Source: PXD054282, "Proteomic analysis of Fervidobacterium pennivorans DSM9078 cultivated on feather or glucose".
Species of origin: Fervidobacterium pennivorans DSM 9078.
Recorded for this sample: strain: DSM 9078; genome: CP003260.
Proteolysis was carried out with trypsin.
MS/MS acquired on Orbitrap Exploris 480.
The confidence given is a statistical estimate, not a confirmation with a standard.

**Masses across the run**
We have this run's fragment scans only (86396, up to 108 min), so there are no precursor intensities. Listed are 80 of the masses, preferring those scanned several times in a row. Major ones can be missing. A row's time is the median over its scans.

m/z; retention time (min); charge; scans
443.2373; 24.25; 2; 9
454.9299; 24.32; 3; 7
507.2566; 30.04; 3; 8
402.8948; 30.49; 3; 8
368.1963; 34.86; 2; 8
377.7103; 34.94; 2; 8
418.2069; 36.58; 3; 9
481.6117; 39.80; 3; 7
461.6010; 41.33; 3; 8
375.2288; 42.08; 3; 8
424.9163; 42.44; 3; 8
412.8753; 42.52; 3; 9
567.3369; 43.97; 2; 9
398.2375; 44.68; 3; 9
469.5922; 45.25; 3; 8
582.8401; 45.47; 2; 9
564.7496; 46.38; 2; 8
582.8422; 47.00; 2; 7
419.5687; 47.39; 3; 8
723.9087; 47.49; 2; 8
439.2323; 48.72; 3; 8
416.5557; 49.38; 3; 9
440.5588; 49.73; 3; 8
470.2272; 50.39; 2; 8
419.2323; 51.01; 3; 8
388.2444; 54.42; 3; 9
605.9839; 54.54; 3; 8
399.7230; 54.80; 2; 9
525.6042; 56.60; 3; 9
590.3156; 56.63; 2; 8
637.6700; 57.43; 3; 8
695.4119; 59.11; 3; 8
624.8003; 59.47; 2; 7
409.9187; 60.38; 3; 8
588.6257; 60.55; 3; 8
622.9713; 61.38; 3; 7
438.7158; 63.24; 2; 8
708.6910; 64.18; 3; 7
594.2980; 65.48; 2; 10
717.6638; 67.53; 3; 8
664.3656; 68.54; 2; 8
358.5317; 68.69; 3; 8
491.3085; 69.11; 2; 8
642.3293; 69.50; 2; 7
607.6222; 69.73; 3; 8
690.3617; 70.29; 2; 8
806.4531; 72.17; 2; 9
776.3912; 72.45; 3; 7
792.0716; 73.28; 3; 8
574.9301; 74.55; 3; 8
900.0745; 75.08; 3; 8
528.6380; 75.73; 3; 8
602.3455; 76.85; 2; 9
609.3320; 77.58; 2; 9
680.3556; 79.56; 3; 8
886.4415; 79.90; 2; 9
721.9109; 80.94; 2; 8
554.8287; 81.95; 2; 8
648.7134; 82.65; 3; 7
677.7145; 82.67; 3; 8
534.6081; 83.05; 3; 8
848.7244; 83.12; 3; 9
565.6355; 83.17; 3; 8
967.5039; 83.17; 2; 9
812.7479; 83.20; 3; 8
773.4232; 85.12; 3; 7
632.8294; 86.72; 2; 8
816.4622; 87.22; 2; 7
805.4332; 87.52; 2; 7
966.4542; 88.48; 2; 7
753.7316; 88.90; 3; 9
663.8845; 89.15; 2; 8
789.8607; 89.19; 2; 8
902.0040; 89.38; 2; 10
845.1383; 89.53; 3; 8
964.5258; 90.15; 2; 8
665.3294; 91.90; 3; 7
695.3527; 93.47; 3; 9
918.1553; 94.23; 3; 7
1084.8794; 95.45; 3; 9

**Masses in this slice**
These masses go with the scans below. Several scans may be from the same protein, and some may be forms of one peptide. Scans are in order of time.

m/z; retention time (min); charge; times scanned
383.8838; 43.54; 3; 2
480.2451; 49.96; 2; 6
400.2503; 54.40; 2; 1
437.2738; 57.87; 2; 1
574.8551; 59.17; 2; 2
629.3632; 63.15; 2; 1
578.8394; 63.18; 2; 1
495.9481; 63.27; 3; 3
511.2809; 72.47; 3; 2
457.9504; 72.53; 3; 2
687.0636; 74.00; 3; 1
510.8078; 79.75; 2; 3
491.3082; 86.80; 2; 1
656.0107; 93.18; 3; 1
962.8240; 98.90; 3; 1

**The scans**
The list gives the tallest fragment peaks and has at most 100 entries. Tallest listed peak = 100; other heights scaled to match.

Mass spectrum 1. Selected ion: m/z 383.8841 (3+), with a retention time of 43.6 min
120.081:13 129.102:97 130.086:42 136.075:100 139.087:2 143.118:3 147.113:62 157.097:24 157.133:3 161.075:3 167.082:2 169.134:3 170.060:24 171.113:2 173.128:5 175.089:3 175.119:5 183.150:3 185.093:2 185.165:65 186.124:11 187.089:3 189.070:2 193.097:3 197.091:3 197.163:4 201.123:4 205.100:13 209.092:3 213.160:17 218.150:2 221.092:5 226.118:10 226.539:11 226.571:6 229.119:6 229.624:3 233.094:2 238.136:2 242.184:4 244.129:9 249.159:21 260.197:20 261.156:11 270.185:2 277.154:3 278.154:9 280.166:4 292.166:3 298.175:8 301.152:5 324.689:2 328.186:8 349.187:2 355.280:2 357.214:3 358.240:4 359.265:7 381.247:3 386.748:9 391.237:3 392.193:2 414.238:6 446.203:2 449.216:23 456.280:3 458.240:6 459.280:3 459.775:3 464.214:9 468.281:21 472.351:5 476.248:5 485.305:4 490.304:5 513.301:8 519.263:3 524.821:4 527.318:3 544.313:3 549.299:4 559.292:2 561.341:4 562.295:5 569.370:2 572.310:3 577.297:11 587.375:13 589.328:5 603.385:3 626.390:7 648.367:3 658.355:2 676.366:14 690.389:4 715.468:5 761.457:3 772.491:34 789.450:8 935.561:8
Peptide matches: unidentified
A peptide near this m/z would explain some peaks: VLYGKDIVLK, charge 3, m/z 383.24; its peaks: y1 147.113, b2 213.160, y2 260.197, y3 359.265, y4 472.351, b5 561.341, y5 587.375, b6 676.366, y6 715.468, y7 772.491, b7 789.450, y8 935.561

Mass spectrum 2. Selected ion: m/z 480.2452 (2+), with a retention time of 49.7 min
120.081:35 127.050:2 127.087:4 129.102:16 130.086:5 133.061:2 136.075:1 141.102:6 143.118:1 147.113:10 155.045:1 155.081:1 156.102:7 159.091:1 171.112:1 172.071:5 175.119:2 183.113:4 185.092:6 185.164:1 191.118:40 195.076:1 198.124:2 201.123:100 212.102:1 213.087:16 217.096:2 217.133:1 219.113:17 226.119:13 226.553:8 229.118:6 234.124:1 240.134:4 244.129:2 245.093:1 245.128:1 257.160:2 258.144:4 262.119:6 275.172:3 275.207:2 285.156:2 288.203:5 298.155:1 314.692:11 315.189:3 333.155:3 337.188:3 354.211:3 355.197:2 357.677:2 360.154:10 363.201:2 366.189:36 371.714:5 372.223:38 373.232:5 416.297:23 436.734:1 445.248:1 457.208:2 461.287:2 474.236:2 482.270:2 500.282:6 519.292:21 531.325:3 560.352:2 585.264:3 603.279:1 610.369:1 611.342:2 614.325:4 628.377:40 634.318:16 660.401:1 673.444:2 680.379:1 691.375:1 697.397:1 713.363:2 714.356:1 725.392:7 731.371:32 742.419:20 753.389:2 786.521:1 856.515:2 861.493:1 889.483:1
Peptide matches:
- DIPDFPQK (firm)
Source protein: Adenine phosphoribosyltransferase (apt, H9UDI3)
Fragment matches:
mz,ion
201.123,a2
372.223,y3
366.189,y6 2+
120.081,immonium F
731.371,y6
519.292,y4
213.087,internal-PD
634.318,y5
129.102,y1-H2O
226.119,internal-PQ
147.113,y1
360.154,internal-PDF
185.092,internal-PD-CO
229.118,b2
130.086,y1-NH3
258.144,y2-NH3
585.264,internal-PDFPQ
275.172,y2
354.211,y3-H2O
357.677,y6-NH3 2+
713.363,y6-H2O
355.197,y3-NH3
457.208,internal-PDFP
257.160,y2-H2O
198.124,internal-PQ-CO
245.128,internal-FP
217.133,internal-FP-CO

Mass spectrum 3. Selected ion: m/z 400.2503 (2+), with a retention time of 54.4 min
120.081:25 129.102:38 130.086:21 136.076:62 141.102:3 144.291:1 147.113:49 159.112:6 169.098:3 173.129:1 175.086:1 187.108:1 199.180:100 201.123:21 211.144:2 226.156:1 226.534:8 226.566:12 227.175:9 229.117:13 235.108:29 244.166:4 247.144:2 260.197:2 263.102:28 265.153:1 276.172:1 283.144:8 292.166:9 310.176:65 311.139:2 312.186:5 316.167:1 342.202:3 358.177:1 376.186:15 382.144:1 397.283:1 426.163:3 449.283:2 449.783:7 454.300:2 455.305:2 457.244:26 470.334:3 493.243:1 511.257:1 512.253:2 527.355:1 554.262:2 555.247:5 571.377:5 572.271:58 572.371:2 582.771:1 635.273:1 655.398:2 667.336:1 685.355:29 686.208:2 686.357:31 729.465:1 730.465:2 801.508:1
Peptide matches:
- DITPLIK (good)
Source protein: Adenine phosphoribosyltransferase (apt, H9UDI3)
Fragment matches:
mz,ion
147.113,y1
129.102,y1-H2O
201.123,a2
130.086,y1-NH3
229.117,b2
571.377,y5
470.334,y4
260.197,y2

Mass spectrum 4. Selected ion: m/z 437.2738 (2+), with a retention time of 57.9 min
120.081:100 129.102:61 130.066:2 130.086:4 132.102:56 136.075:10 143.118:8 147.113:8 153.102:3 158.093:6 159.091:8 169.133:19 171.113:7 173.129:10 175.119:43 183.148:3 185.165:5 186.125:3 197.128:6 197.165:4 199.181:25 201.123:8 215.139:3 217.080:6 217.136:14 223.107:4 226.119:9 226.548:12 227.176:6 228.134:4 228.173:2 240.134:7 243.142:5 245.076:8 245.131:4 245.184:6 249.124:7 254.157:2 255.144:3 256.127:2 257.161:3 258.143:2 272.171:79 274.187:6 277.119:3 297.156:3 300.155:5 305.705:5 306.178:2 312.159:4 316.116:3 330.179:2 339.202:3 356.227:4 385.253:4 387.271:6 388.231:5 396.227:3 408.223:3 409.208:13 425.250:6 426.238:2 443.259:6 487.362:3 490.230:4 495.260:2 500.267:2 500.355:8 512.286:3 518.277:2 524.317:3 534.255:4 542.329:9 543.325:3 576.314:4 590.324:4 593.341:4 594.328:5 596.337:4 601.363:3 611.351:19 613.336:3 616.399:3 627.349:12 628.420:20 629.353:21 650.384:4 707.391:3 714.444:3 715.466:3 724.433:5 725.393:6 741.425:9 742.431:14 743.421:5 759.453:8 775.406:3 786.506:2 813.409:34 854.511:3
Peptide matches:
- KNLSVSIL (firm)
Source protein: Ribose-phosphate pyrophosphokinase (prs, H9UBV1)
Fragment matches:
mz,ion
132.102,y1
629.353,b6
611.351,b6-H2O
742.431,b7
542.329,b5
226.119,b2-NH3
425.250,b4-H2O
443.259,b4
245.184,y2
227.176,y2-H2O
243.142,b2
724.433,b7-H2O
356.227,b3
524.317,b5-H2O
601.363,a6
339.202,b3-NH3
714.444,a7
306.178,b6-H2O 2+
426.238,b4-NH3

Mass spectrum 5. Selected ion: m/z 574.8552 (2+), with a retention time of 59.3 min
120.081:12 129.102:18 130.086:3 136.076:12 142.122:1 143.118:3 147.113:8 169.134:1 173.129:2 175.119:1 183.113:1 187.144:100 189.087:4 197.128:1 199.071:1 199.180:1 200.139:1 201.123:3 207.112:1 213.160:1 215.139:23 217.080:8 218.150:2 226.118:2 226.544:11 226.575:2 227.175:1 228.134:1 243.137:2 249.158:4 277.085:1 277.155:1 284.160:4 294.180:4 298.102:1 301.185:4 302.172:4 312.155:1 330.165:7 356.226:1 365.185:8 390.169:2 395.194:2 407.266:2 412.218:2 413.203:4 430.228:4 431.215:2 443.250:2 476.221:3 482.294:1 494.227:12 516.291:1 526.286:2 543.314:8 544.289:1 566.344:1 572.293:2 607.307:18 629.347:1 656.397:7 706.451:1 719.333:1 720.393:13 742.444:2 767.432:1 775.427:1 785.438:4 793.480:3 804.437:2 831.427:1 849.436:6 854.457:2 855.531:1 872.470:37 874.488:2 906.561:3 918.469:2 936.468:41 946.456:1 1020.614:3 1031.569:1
Relative to scan 4, the neutral mass is about 275.16 Da heavier. Shared peaks include scan 4's b3 and b7. Shifted by that mass: scan 4's y1 to 407.266 (y3 here).
Peptide matches:
- KNLSVSILFK (good)
Source protein: Ribose-phosphate pyrophosphokinase (prs, H9UBV1)
Fragment matches:
mz,ion
129.102,y1-H2O
120.081,immonium F
147.113,y1
294.180,y2
130.086,y1-NH3
793.480,y7
1020.614,y9
906.561,y8
407.266,y3
226.118,b2-NH3
742.444,b7
566.344,p-NH3 2+
356.226,b3
277.155,y2-NH3
706.451,y6
855.531,b8
Probably mixed in: TLSEIIEM[+15.9949]AK, charge 2, m/z 575.80; its peaks: b2 215.139, y2 218.150, b3 302.172, y3 365.185, b4 431.215, y4 494.227, y5 607.307, y6 720.393, y7 849.436, y8 936.468

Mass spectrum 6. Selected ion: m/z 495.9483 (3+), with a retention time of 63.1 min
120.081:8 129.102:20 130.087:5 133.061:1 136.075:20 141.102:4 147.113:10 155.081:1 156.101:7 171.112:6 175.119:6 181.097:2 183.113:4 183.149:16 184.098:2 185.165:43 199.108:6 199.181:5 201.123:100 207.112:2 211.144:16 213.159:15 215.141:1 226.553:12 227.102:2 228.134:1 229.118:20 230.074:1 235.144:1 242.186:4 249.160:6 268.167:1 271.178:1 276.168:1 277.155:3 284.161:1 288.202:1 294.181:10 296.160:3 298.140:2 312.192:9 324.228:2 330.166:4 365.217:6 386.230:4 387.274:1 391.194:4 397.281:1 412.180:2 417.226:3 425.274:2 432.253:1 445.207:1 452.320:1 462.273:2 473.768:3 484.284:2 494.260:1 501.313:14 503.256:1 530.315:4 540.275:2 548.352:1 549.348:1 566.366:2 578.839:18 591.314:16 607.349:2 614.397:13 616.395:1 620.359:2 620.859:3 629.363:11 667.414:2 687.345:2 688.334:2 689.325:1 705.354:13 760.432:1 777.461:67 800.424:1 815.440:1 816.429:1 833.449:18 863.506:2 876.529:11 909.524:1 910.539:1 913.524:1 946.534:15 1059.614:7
Compared with scan 3, the neutral mass is about 686.34 Da heavier. The peaks in common include that scan's b2 and y1. Shifted by that mass: scan 3's y2 to 946.534 (y8 here).
Peptide matches:
- DITPLIKNPEAFK (firm)
Source protein: Adenine phosphoribosyltransferase (apt, H9UDI3)
Fragment matches:
mz,ion
201.123,a2
129.102,y1-H2O
229.118,b2
833.449,y7
578.839,y10 2+
211.144,internal-PL
183.149,internal-PL-CO
591.314,y5
946.534,y8
705.354,y6
629.363,y11 2+
294.181,y2
147.113,y1
312.192,internal-ITP
120.081,immonium F
1059.614,y9
171.112,internal-TP-CO
199.108,internal-TP
365.217,y3
130.087,y1-NH3
530.315,y9 2+
330.166,b3
386.230,y10 3+
242.186,internal-IK
183.113,y3 2+
473.768,y8 2+
417.226,y7 2+
296.160,y5 2+
277.155,y2-NH3
620.859,y11-H2O 2+ M+1
687.345,y6-H2O
324.228,internal-PLI
688.334,y6-NH3
298.140,internal-PEA
620.359,y11-H2O 2+
425.274,internal-ITPL
227.102,internal-PE
412.180,internal-NPEA
566.366,internal-PLIKN
181.097,internal-TP-H2O
815.440,y7-H2O
452.320,internal-PLIK
816.429,y7-NH3
494.260,y4
276.168,y2-H2O
445.207,internal-PEAF

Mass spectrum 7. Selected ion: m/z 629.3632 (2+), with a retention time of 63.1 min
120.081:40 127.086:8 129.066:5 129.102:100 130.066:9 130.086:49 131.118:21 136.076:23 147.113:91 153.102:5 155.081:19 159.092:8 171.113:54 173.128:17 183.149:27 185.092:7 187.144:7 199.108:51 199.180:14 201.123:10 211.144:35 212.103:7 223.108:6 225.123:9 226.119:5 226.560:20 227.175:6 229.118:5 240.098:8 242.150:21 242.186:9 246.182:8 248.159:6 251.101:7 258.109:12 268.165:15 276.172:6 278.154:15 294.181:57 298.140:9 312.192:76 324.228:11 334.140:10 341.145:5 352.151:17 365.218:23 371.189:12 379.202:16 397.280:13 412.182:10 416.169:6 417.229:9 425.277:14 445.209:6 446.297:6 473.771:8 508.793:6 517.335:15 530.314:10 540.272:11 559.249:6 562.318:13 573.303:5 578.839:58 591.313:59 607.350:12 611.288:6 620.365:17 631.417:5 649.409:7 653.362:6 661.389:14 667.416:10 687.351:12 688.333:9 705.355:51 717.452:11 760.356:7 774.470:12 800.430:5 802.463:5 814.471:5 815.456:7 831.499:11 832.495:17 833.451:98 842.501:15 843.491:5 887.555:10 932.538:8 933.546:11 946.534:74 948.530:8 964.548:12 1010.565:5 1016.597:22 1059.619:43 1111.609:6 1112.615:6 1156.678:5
Compared with scan 6, this peptide measures about 228.11 Da lighter. The peaks in common include that scan's y6, y7, y7 2+, y8, y8 2+, y9, y9 2+ and y10 2+.
Peptide matches:
- TPLIKNPEAFK (firm)
Source protein: Adenine phosphoribosyltransferase (apt, H9UDI3)
Fragment matches:
mz,ion
129.102,y1-H2O
833.451,y7
147.113,y1
312.192,b3
946.534,y8
591.313,y5
578.839,y10 2+
294.181,y2
171.113,a2
199.108,b2
705.355,y6
130.086,y1-NH3
1059.619,y9
120.081,immonium F
211.144,internal-PL
183.149,internal-PL-CO
365.218,y3
199.180,internal-LI-CO
425.277,b4
397.280,a4
687.351,y6-H2O
964.548,b9
324.228,internal-PLI
530.314,y9 2+
667.416,b6
412.182,internal-NPEA
417.229,y7 2+
298.140,internal-PEA
688.333,y6-NH3
242.186,internal-IK
473.771,y8 2+
212.103,internal-NP
649.409,b6-H2O
276.172,y2-H2O
445.209,internal-PEAF
1112.615,b10 M+1
227.175,internal-LI
1111.609,b10
341.145,internal-NPE
1156.678,y10
573.303,y5-H2O

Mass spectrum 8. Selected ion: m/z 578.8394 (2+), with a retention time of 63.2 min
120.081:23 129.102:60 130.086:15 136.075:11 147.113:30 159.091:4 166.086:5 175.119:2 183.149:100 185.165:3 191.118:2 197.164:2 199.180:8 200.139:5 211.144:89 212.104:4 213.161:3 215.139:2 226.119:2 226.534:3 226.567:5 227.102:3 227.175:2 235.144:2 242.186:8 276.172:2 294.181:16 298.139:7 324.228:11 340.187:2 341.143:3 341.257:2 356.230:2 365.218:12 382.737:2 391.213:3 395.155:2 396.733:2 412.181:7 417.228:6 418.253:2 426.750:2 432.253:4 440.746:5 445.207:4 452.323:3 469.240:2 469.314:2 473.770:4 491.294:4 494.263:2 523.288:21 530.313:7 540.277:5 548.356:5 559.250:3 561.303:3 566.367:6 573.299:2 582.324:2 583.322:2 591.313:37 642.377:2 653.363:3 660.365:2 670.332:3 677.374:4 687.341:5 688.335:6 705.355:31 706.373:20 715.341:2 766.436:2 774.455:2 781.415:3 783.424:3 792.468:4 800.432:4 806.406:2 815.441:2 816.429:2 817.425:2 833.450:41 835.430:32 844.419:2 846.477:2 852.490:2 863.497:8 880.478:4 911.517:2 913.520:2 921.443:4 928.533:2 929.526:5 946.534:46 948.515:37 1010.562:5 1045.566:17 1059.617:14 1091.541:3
Against scan 7, this peptide measures about 101.05 Da lighter. The peaks in common include scan 7's y5, y6, y7, y7 2+, y8, y8 2+, y9 and y9 2+. Moved by the same mass: scan 7's b3 to 211.144 (b2 here), b4 to 324.228 (b3 here), b6 to 566.367 (b5 here), b9 to 863.497 (b8 here), b10 to 1010.562 (b9 here).
Peptide matches:
- PLIKNPEAFK (firm)
Source protein: Adenine phosphoribosyltransferase (apt, H9UDI3)
Fragment matches:
mz,ion
183.149,a2
211.144,b2
129.102,y1-H2O
946.534,y8
833.450,y7
591.313,y5
705.355,y6
147.113,y1
120.081,immonium F
294.181,y2
130.086,y1-NH3
1059.617,y9
365.218,y3
324.228,b3
242.186,internal-IK
199.180,internal-LI-CO
863.497,b8
530.313,y9 2+
412.181,internal-NPEA
298.139,internal-PEA
417.228,y7 2+
566.367,b5
688.335,y6-NH3
687.341,y6-H2O
548.356,b5-H2O
1010.562,b9
473.770,y8 2+
212.104,internal-NP
432.253,b8 2+
445.207,internal-PEAF
452.323,b4
227.102,internal-PE
341.143,internal-NPE
276.172,y2-H2O
356.230,internal-IKN
227.175,internal-LI
494.263,y4
396.733,b7 2+
846.477,b8-NH3
573.299,y5-H2O
469.240,internal-KNPE
815.441,y7-H2O
816.429,y7-NH3
469.314,internal-LIKN
774.455,b7-H2O

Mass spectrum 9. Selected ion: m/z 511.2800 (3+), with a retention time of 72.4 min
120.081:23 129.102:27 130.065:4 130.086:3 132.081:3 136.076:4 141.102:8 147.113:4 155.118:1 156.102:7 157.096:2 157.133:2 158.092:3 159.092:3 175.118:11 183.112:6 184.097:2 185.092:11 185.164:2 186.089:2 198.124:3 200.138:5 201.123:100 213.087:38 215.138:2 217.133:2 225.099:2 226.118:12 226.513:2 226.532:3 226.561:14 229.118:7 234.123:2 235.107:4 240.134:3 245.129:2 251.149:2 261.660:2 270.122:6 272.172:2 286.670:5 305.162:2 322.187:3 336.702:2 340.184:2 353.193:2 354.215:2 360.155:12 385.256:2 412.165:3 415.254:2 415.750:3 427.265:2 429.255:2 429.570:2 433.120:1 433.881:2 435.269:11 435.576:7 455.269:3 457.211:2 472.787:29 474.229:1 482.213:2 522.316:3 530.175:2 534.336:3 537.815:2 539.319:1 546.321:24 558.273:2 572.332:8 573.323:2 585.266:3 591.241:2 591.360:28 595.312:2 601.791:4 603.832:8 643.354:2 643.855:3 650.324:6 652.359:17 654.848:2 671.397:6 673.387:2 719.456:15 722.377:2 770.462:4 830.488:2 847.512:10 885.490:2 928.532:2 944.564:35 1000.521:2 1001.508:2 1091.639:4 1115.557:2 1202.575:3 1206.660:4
Against scan 2, the neutral mass is about 572.34 Da heavier. The peaks in common include that scan's b2. Moved by the same mass: that scan's y1 to 719.456 (y6 here), y2 to 847.512 (y7 here), y3 to 944.564 (y8 here), y4 to 1091.639 (y9 here), y5 to 1206.660 (y10 here).
Peptide matches:
- DIPDFPQKGVIFR (firm)
Source protein: Adenine phosphoribosyltransferase (apt, H9UDI3)
Fragment matches:
mz,ion
201.123,a2
213.087,internal-PD
944.564,y8
472.787,y8 2+
591.360,y5
129.102,internal-GV-CO
546.321,y9 2+
120.081,immonium F
652.359,y11 2+
719.456,y6
360.155,internal-PDF
226.118,internal-PQ
185.092,internal-PD-CO
175.118,y1
435.269,y3
847.512,y7
603.832,y10 2+
229.118,b2
1206.660,y10
1091.639,y9
534.336,y4
415.750,y7-NH3 2+
158.092,y1-NH3
643.855,y11-H2O 2+ M+1
322.187,y2
198.124,internal-PQ-CO
585.266,internal-PDFPQ
217.133,internal-FP-CO
354.215,internal-PQK
830.488,y7-NH3
157.096,internal-GV
643.354,y11-H2O 2+
245.129,internal-FP
305.162,y2-NH3

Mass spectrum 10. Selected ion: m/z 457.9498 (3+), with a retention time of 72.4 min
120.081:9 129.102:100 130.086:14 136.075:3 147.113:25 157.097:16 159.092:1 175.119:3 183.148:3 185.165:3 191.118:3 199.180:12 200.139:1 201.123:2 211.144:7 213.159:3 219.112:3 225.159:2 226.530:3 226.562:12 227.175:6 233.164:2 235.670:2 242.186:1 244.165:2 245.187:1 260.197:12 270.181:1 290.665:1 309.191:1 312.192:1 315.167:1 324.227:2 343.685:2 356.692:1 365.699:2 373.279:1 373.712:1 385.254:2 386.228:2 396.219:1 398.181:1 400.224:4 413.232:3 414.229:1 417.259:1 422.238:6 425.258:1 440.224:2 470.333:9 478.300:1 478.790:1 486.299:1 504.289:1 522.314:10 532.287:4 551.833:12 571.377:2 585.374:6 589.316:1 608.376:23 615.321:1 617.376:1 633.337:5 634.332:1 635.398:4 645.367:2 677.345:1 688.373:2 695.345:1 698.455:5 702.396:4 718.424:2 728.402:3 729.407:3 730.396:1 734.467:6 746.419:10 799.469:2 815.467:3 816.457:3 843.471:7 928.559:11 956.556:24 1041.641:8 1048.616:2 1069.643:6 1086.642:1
Compared with scan 3, this peptide measures about 572.34 Da heavier. Shared peaks include that scan's y1, y2, y4 and y5.
Peptide matches:
- GVIFRDITPLIK (firm)
Source protein: Adenine phosphoribosyltransferase (apt, H9UDI3)
Fragment matches:
mz,ion
129.102,a2
147.113,y1
608.376,y10 2+
157.097,b2
130.086,y1-NH3
199.180,internal-LI-CO
260.197,y2
551.833,y9 2+
470.333,y4
120.081,immonium F
211.144,internal-PL
227.175,internal-LI
532.287,internal-IFRD
183.148,internal-PL-CO
185.165,internal-VI-CO
213.159,internal-VI
571.377,y5
235.670,y4 2+
324.227,internal-PLI
688.373,b6
242.186,a3
373.279,y3
312.192,internal-ITP
270.181,b3
417.259,internal-IFR
478.300,y8 2+

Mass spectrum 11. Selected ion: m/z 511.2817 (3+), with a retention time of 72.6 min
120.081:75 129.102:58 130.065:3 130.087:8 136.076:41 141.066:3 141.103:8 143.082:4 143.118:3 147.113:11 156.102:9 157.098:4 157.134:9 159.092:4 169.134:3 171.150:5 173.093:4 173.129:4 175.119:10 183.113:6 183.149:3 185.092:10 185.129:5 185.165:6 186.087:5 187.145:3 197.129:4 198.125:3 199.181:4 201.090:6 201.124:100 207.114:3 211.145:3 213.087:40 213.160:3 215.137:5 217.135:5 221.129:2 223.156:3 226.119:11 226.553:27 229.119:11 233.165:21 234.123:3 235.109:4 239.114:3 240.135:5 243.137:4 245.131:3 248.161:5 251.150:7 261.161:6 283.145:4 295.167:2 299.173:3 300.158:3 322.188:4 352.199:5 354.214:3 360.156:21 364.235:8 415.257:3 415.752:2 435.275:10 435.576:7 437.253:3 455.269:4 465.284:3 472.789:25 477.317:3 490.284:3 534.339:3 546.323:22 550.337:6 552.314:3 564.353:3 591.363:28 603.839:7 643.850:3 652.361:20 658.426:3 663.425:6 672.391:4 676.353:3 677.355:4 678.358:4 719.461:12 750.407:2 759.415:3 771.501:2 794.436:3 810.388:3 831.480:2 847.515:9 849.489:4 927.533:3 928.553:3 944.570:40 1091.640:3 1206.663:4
The same precursor as scan 9 and at about the same time. Recurring here: that scan's y7, y8, y8 2+, y9, y9 2+, y10, y10 2+ and y11 2+.
Peptide matches:
- DIPDFPQKGVIFR (firm)
Source protein: Adenine phosphoribosyltransferase (apt, H9UDI3)
Fragment matches:
mz,ion
201.124,a2
120.081,immonium F
129.102,internal-GV-CO
213.087,internal-PD
944.570,y8
591.363,y5
472.789,y8 2+
546.323,y9 2+
360.156,internal-PDF
233.165,internal-IF-CO
652.361,y11 2+
719.461,y6
229.119,b2
226.119,internal-PQ
175.119,y1
435.275,y3
185.092,internal-PD-CO
847.515,y7
603.839,y10 2+
185.165,internal-VI-CO
261.161,internal-IF
217.135,internal-FP-CO
157.098,internal-GV
1206.663,y10
322.188,y2
354.214,internal-PQK
245.131,internal-FP
1091.640,y9
534.339,y4
198.125,internal-PQ-CO
211.145,internal-IP
213.160,internal-VI
643.850,y11-NH3 2+
927.533,y8-NH3
183.149,internal-IP-CO
415.752,y7-NH3 2+

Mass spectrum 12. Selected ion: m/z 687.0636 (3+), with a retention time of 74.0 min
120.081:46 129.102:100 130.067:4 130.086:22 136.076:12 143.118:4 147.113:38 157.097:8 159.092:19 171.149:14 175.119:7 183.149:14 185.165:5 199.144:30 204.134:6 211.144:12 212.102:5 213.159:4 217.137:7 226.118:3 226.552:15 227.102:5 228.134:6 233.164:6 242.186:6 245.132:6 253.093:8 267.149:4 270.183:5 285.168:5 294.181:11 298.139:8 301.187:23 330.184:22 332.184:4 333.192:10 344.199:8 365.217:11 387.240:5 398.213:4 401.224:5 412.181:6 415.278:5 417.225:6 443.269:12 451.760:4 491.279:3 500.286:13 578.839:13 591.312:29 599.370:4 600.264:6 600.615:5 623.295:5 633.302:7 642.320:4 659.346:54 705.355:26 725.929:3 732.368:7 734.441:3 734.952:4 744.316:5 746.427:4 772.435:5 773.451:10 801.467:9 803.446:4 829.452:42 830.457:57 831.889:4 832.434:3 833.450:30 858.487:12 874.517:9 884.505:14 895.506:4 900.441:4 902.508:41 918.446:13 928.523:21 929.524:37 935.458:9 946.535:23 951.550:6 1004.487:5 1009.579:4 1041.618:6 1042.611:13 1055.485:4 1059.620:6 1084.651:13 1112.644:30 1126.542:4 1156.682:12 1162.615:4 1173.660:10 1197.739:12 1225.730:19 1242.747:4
Peptide matches:
- GVIFRDITPLIKNPEAFK isolated at M+1 (firm)
Source protein: Adenine phosphoribosyltransferase (apt, H9UDI3)
Fragment matches:
mz,ion
129.102,a2
120.081,immonium F
902.508,b8
147.113,y1
929.524,y8-H2O M+1
1112.644,b10
833.450,y7
591.312,y5
705.355,y6
946.535,y8
130.086,y1-NH3
928.523,y8-H2O
1225.730,b11
884.505,b8-H2O
183.149,internal-PL-CO
500.286,b9 2+
578.839,y10 2+
1084.651,a10
1197.739,a11
211.144,internal-PL
1156.682,y10
294.181,y2
365.217,y3
801.467,b7
874.517,a8
298.139,internal-PEA
157.097,b2
242.186,a3
417.225,y7 2+
1041.618,y9-H2O
1059.620,y9
412.181,internal-NPEA
951.550,y16 2+
185.165,internal-VI-CO
270.183,b3
227.102,internal-PE
212.102,internal-NP
213.159,internal-VI
451.760,b8 2+
734.441,b13 2+
491.279,b9-H2O 2+
725.929,b13-NH3 2+

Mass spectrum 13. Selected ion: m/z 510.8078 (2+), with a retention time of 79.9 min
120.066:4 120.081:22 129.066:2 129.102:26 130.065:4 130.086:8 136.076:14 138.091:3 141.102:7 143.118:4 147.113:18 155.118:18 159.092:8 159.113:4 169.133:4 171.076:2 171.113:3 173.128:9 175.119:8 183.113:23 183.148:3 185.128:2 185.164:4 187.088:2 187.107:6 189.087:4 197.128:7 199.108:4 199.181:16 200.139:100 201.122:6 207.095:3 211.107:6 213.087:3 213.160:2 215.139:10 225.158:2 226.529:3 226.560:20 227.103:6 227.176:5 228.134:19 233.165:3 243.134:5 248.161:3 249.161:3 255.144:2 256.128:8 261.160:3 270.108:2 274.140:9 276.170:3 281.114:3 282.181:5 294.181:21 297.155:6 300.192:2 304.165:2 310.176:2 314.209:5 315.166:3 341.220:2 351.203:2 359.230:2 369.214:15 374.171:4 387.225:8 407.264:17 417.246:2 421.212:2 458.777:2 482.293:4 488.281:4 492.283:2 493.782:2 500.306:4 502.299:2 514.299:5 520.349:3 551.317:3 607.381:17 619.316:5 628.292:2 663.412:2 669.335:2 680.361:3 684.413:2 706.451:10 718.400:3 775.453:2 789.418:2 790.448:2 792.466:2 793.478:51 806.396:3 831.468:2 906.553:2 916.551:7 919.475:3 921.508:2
Relative to scan 5, this peptide measures about 128.09 Da lighter. The peaks in common include scan 5's y1, y2, y3, y6 and y7. Shifted by that mass: scan 5's b3 to 228.134 (b2 here).
Peptide matches:
- NLSVSILFK (firm)
Source protein: Ribose-phosphate pyrophosphokinase (prs, H9UBV1)
Fragment matches:
mz,ion
200.139,a2
793.478,y7
129.102,y1-H2O
183.113,internal-LS-H2O
120.081,immonium F
294.181,y2
228.134,b2
147.113,y1
607.381,y5
407.264,y3
199.181,internal-IL-CO
706.451,y6
173.128,internal-LS-CO
274.140,internal-SVS
387.225,internal-LSVS
256.128,internal-SVS-H2O
130.086,y1-NH3
201.122,internal-LS
211.107,b2-NH3
297.155,b3-H2O
187.107,internal-SV
314.209,internal-SIL
227.176,internal-IL
282.181,internal-LSV-H2O
159.113,internal-SV-CO
520.349,y4
233.165,internal-LF-CO
261.160,internal-LF
315.166,b3
276.170,y2-H2O
300.192,internal-LSV
502.299,p-NH3 2+

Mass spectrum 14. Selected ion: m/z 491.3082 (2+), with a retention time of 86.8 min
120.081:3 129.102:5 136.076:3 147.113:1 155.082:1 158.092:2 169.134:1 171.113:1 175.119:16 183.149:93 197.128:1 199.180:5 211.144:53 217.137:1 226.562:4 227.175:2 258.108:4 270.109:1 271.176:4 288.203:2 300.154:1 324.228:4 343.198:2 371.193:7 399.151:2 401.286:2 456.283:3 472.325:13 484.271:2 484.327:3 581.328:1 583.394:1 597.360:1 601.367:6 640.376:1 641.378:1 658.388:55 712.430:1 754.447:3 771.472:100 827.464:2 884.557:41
Peptide matches:
- PLLGEAIIR (firm)
Source protein: Ribose-phosphate pyrophosphokinase (prs, H9UBV1)
Fragment matches:
mz,ion
771.472,y7
183.149,a2
658.388,y6
211.144,b2
884.557,y8
175.119,y1
472.325,y4
371.193,internal-LGEA
601.367,y5
199.180,internal-LL-CO
271.176,y2-NH3
258.108,internal-GEA
324.228,b3
754.447,y7-NH3
227.175,internal-LL
288.203,y2
401.286,y3
158.092,y1-NH3
300.154,internal-LGE
640.376,y6-H2O
171.113,internal-LG
581.328,b6

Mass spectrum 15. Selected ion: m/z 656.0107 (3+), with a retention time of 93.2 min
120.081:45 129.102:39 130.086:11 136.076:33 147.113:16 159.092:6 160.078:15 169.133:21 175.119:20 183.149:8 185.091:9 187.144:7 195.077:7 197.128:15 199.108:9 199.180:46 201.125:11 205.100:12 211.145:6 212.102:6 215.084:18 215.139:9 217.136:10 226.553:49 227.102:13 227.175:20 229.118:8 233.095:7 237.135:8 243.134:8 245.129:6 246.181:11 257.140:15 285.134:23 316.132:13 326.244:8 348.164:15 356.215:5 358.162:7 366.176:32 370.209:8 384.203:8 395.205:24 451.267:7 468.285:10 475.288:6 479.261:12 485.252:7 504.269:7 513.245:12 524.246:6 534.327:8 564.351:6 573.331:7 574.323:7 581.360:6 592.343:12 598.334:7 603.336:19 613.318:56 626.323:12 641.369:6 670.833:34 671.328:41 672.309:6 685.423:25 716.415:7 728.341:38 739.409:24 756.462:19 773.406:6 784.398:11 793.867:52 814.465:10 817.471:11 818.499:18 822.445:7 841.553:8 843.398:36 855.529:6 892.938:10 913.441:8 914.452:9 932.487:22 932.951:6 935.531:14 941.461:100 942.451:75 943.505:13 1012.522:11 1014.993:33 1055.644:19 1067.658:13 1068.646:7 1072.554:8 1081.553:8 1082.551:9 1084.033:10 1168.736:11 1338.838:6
Peptide matches:
- NPEAFKYAIDTIVEEVK (good)
Source protein: Adenine phosphoribosyltransferase (apt, H9UDI3)
Fragment matches:
mz,ion
120.081,immonium F
129.102,y1-H2O
136.076,immonium Y
932.487,y8
603.336,y5
147.113,y1
246.181,y2
817.471,y7
130.086,y1-NH3
504.269,y4
195.077,b2-NH3
716.415,y6
212.102,b2

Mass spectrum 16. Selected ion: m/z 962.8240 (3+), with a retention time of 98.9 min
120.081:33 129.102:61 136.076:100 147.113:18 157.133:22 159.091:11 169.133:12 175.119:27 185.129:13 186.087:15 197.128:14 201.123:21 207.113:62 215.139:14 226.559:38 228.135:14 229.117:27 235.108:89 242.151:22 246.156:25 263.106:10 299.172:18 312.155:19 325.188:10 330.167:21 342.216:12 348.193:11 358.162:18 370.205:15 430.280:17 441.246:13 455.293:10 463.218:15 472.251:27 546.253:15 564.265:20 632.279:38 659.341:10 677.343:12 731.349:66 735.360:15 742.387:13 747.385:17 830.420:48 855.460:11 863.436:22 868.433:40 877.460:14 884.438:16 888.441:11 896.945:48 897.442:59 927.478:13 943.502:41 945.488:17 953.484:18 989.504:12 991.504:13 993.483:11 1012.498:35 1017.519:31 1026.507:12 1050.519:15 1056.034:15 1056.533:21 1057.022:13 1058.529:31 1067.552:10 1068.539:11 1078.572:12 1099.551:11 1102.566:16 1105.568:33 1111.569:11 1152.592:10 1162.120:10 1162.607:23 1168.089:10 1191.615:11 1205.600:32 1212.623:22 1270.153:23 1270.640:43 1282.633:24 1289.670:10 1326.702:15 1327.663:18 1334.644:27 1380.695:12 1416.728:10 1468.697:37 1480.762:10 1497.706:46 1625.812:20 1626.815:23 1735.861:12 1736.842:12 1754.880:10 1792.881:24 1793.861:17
Peptide matches:
- YAIDTIVEEVKKYEFDLVVC[+57.0215]PEAR (firm)
Source protein: Adenine phosphoribosyltransferase (apt, H9UDI3)
Fragment matches:
mz,ion
136.076,immonium Y
235.108,b2
731.349,y6
207.113,a2
830.420,y7
1497.706,y12
943.502,y8
868.433,y14-H2O 2+
632.279,y5
1105.568,y18 2+
120.081,immonium F
1205.600,y10
1058.529,y9
175.119,y1
1334.644,y11
472.251,y4
229.117,internal-ID
246.156,y2
1270.153,y21 2+
1626.815,y13 M+1
1212.623,y20 2+
330.167,internal-IDT
1056.533,y17 2+ M+1
201.123,internal-ID-CO
1625.812,y13
564.265,b5
312.155,internal-IDT-H2O
358.162,internal-VEE
546.253,b5-H2O
1326.702,y22 2+
1056.034,y17 2+
463.218,b4
197.128,internal-TI-H2O
877.460,y14 2+
215.139,internal-TI
991.504,y16 2+
1735.861,y14-H2O
677.343,b6
1078.572,b18 2+
1736.842,y14-NH3
348.193,b3
1162.120,y19 2+
659.341,b6-H2O
Probably mixed in: AIGAGLAMGIGAIGPGIGEGNVGAHAMDAIAR, charge 3, m/z 963.50; its peaks: b2 185.129, b3 242.151, y4 430.280, b9 742.387, y7 747.385, y8 884.438, y10 1012.498, y11 1111.569, y13 1282.633, y15 1468.697, y19 1792.881

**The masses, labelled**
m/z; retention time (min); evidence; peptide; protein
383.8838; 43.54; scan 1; no label; -
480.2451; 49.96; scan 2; DIPDFPQK; apt
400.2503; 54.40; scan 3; DITPLIK; apt
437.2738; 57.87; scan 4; KNLSVSIL; prs
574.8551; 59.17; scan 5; KNLSVSILFK; prs
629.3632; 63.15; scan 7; TPLIKNPEAFK; apt
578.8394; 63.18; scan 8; PLIKNPEAFK; apt
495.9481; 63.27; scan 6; DITPLIKNPEAFK; apt
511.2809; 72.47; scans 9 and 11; DIPDFPQKGVIFR; apt
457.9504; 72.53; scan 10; GVIFRDITPLIK; apt
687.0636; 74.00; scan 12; GVIFRDITPLIKNPEAFK isolated at M+1; apt
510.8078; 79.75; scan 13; NLSVSILFK; prs
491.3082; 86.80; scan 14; PLLGEAIIR; prs
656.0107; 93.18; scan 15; NPEAFKYAIDTIVEEVK; apt
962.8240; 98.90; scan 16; YAIDTIVEEVKKYEFDLVVC[+57.0215]PEAR; apt

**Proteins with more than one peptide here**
- Scans 2, 3, 6, 7, 8, 9, 10, 11, 12, 15 and 16: 10 peptides of Adenine phosphoribosyltransferase (apt, H9UDI3). These scans cover residues 9-58 of its 170 residues.
- Scans 4, 5, 13 and 14: 4 peptides of Ribose-phosphate pyrophosphokinase (prs, H9UBV1). These scans cover residues 295-303 and 306-315 of its 315 residues.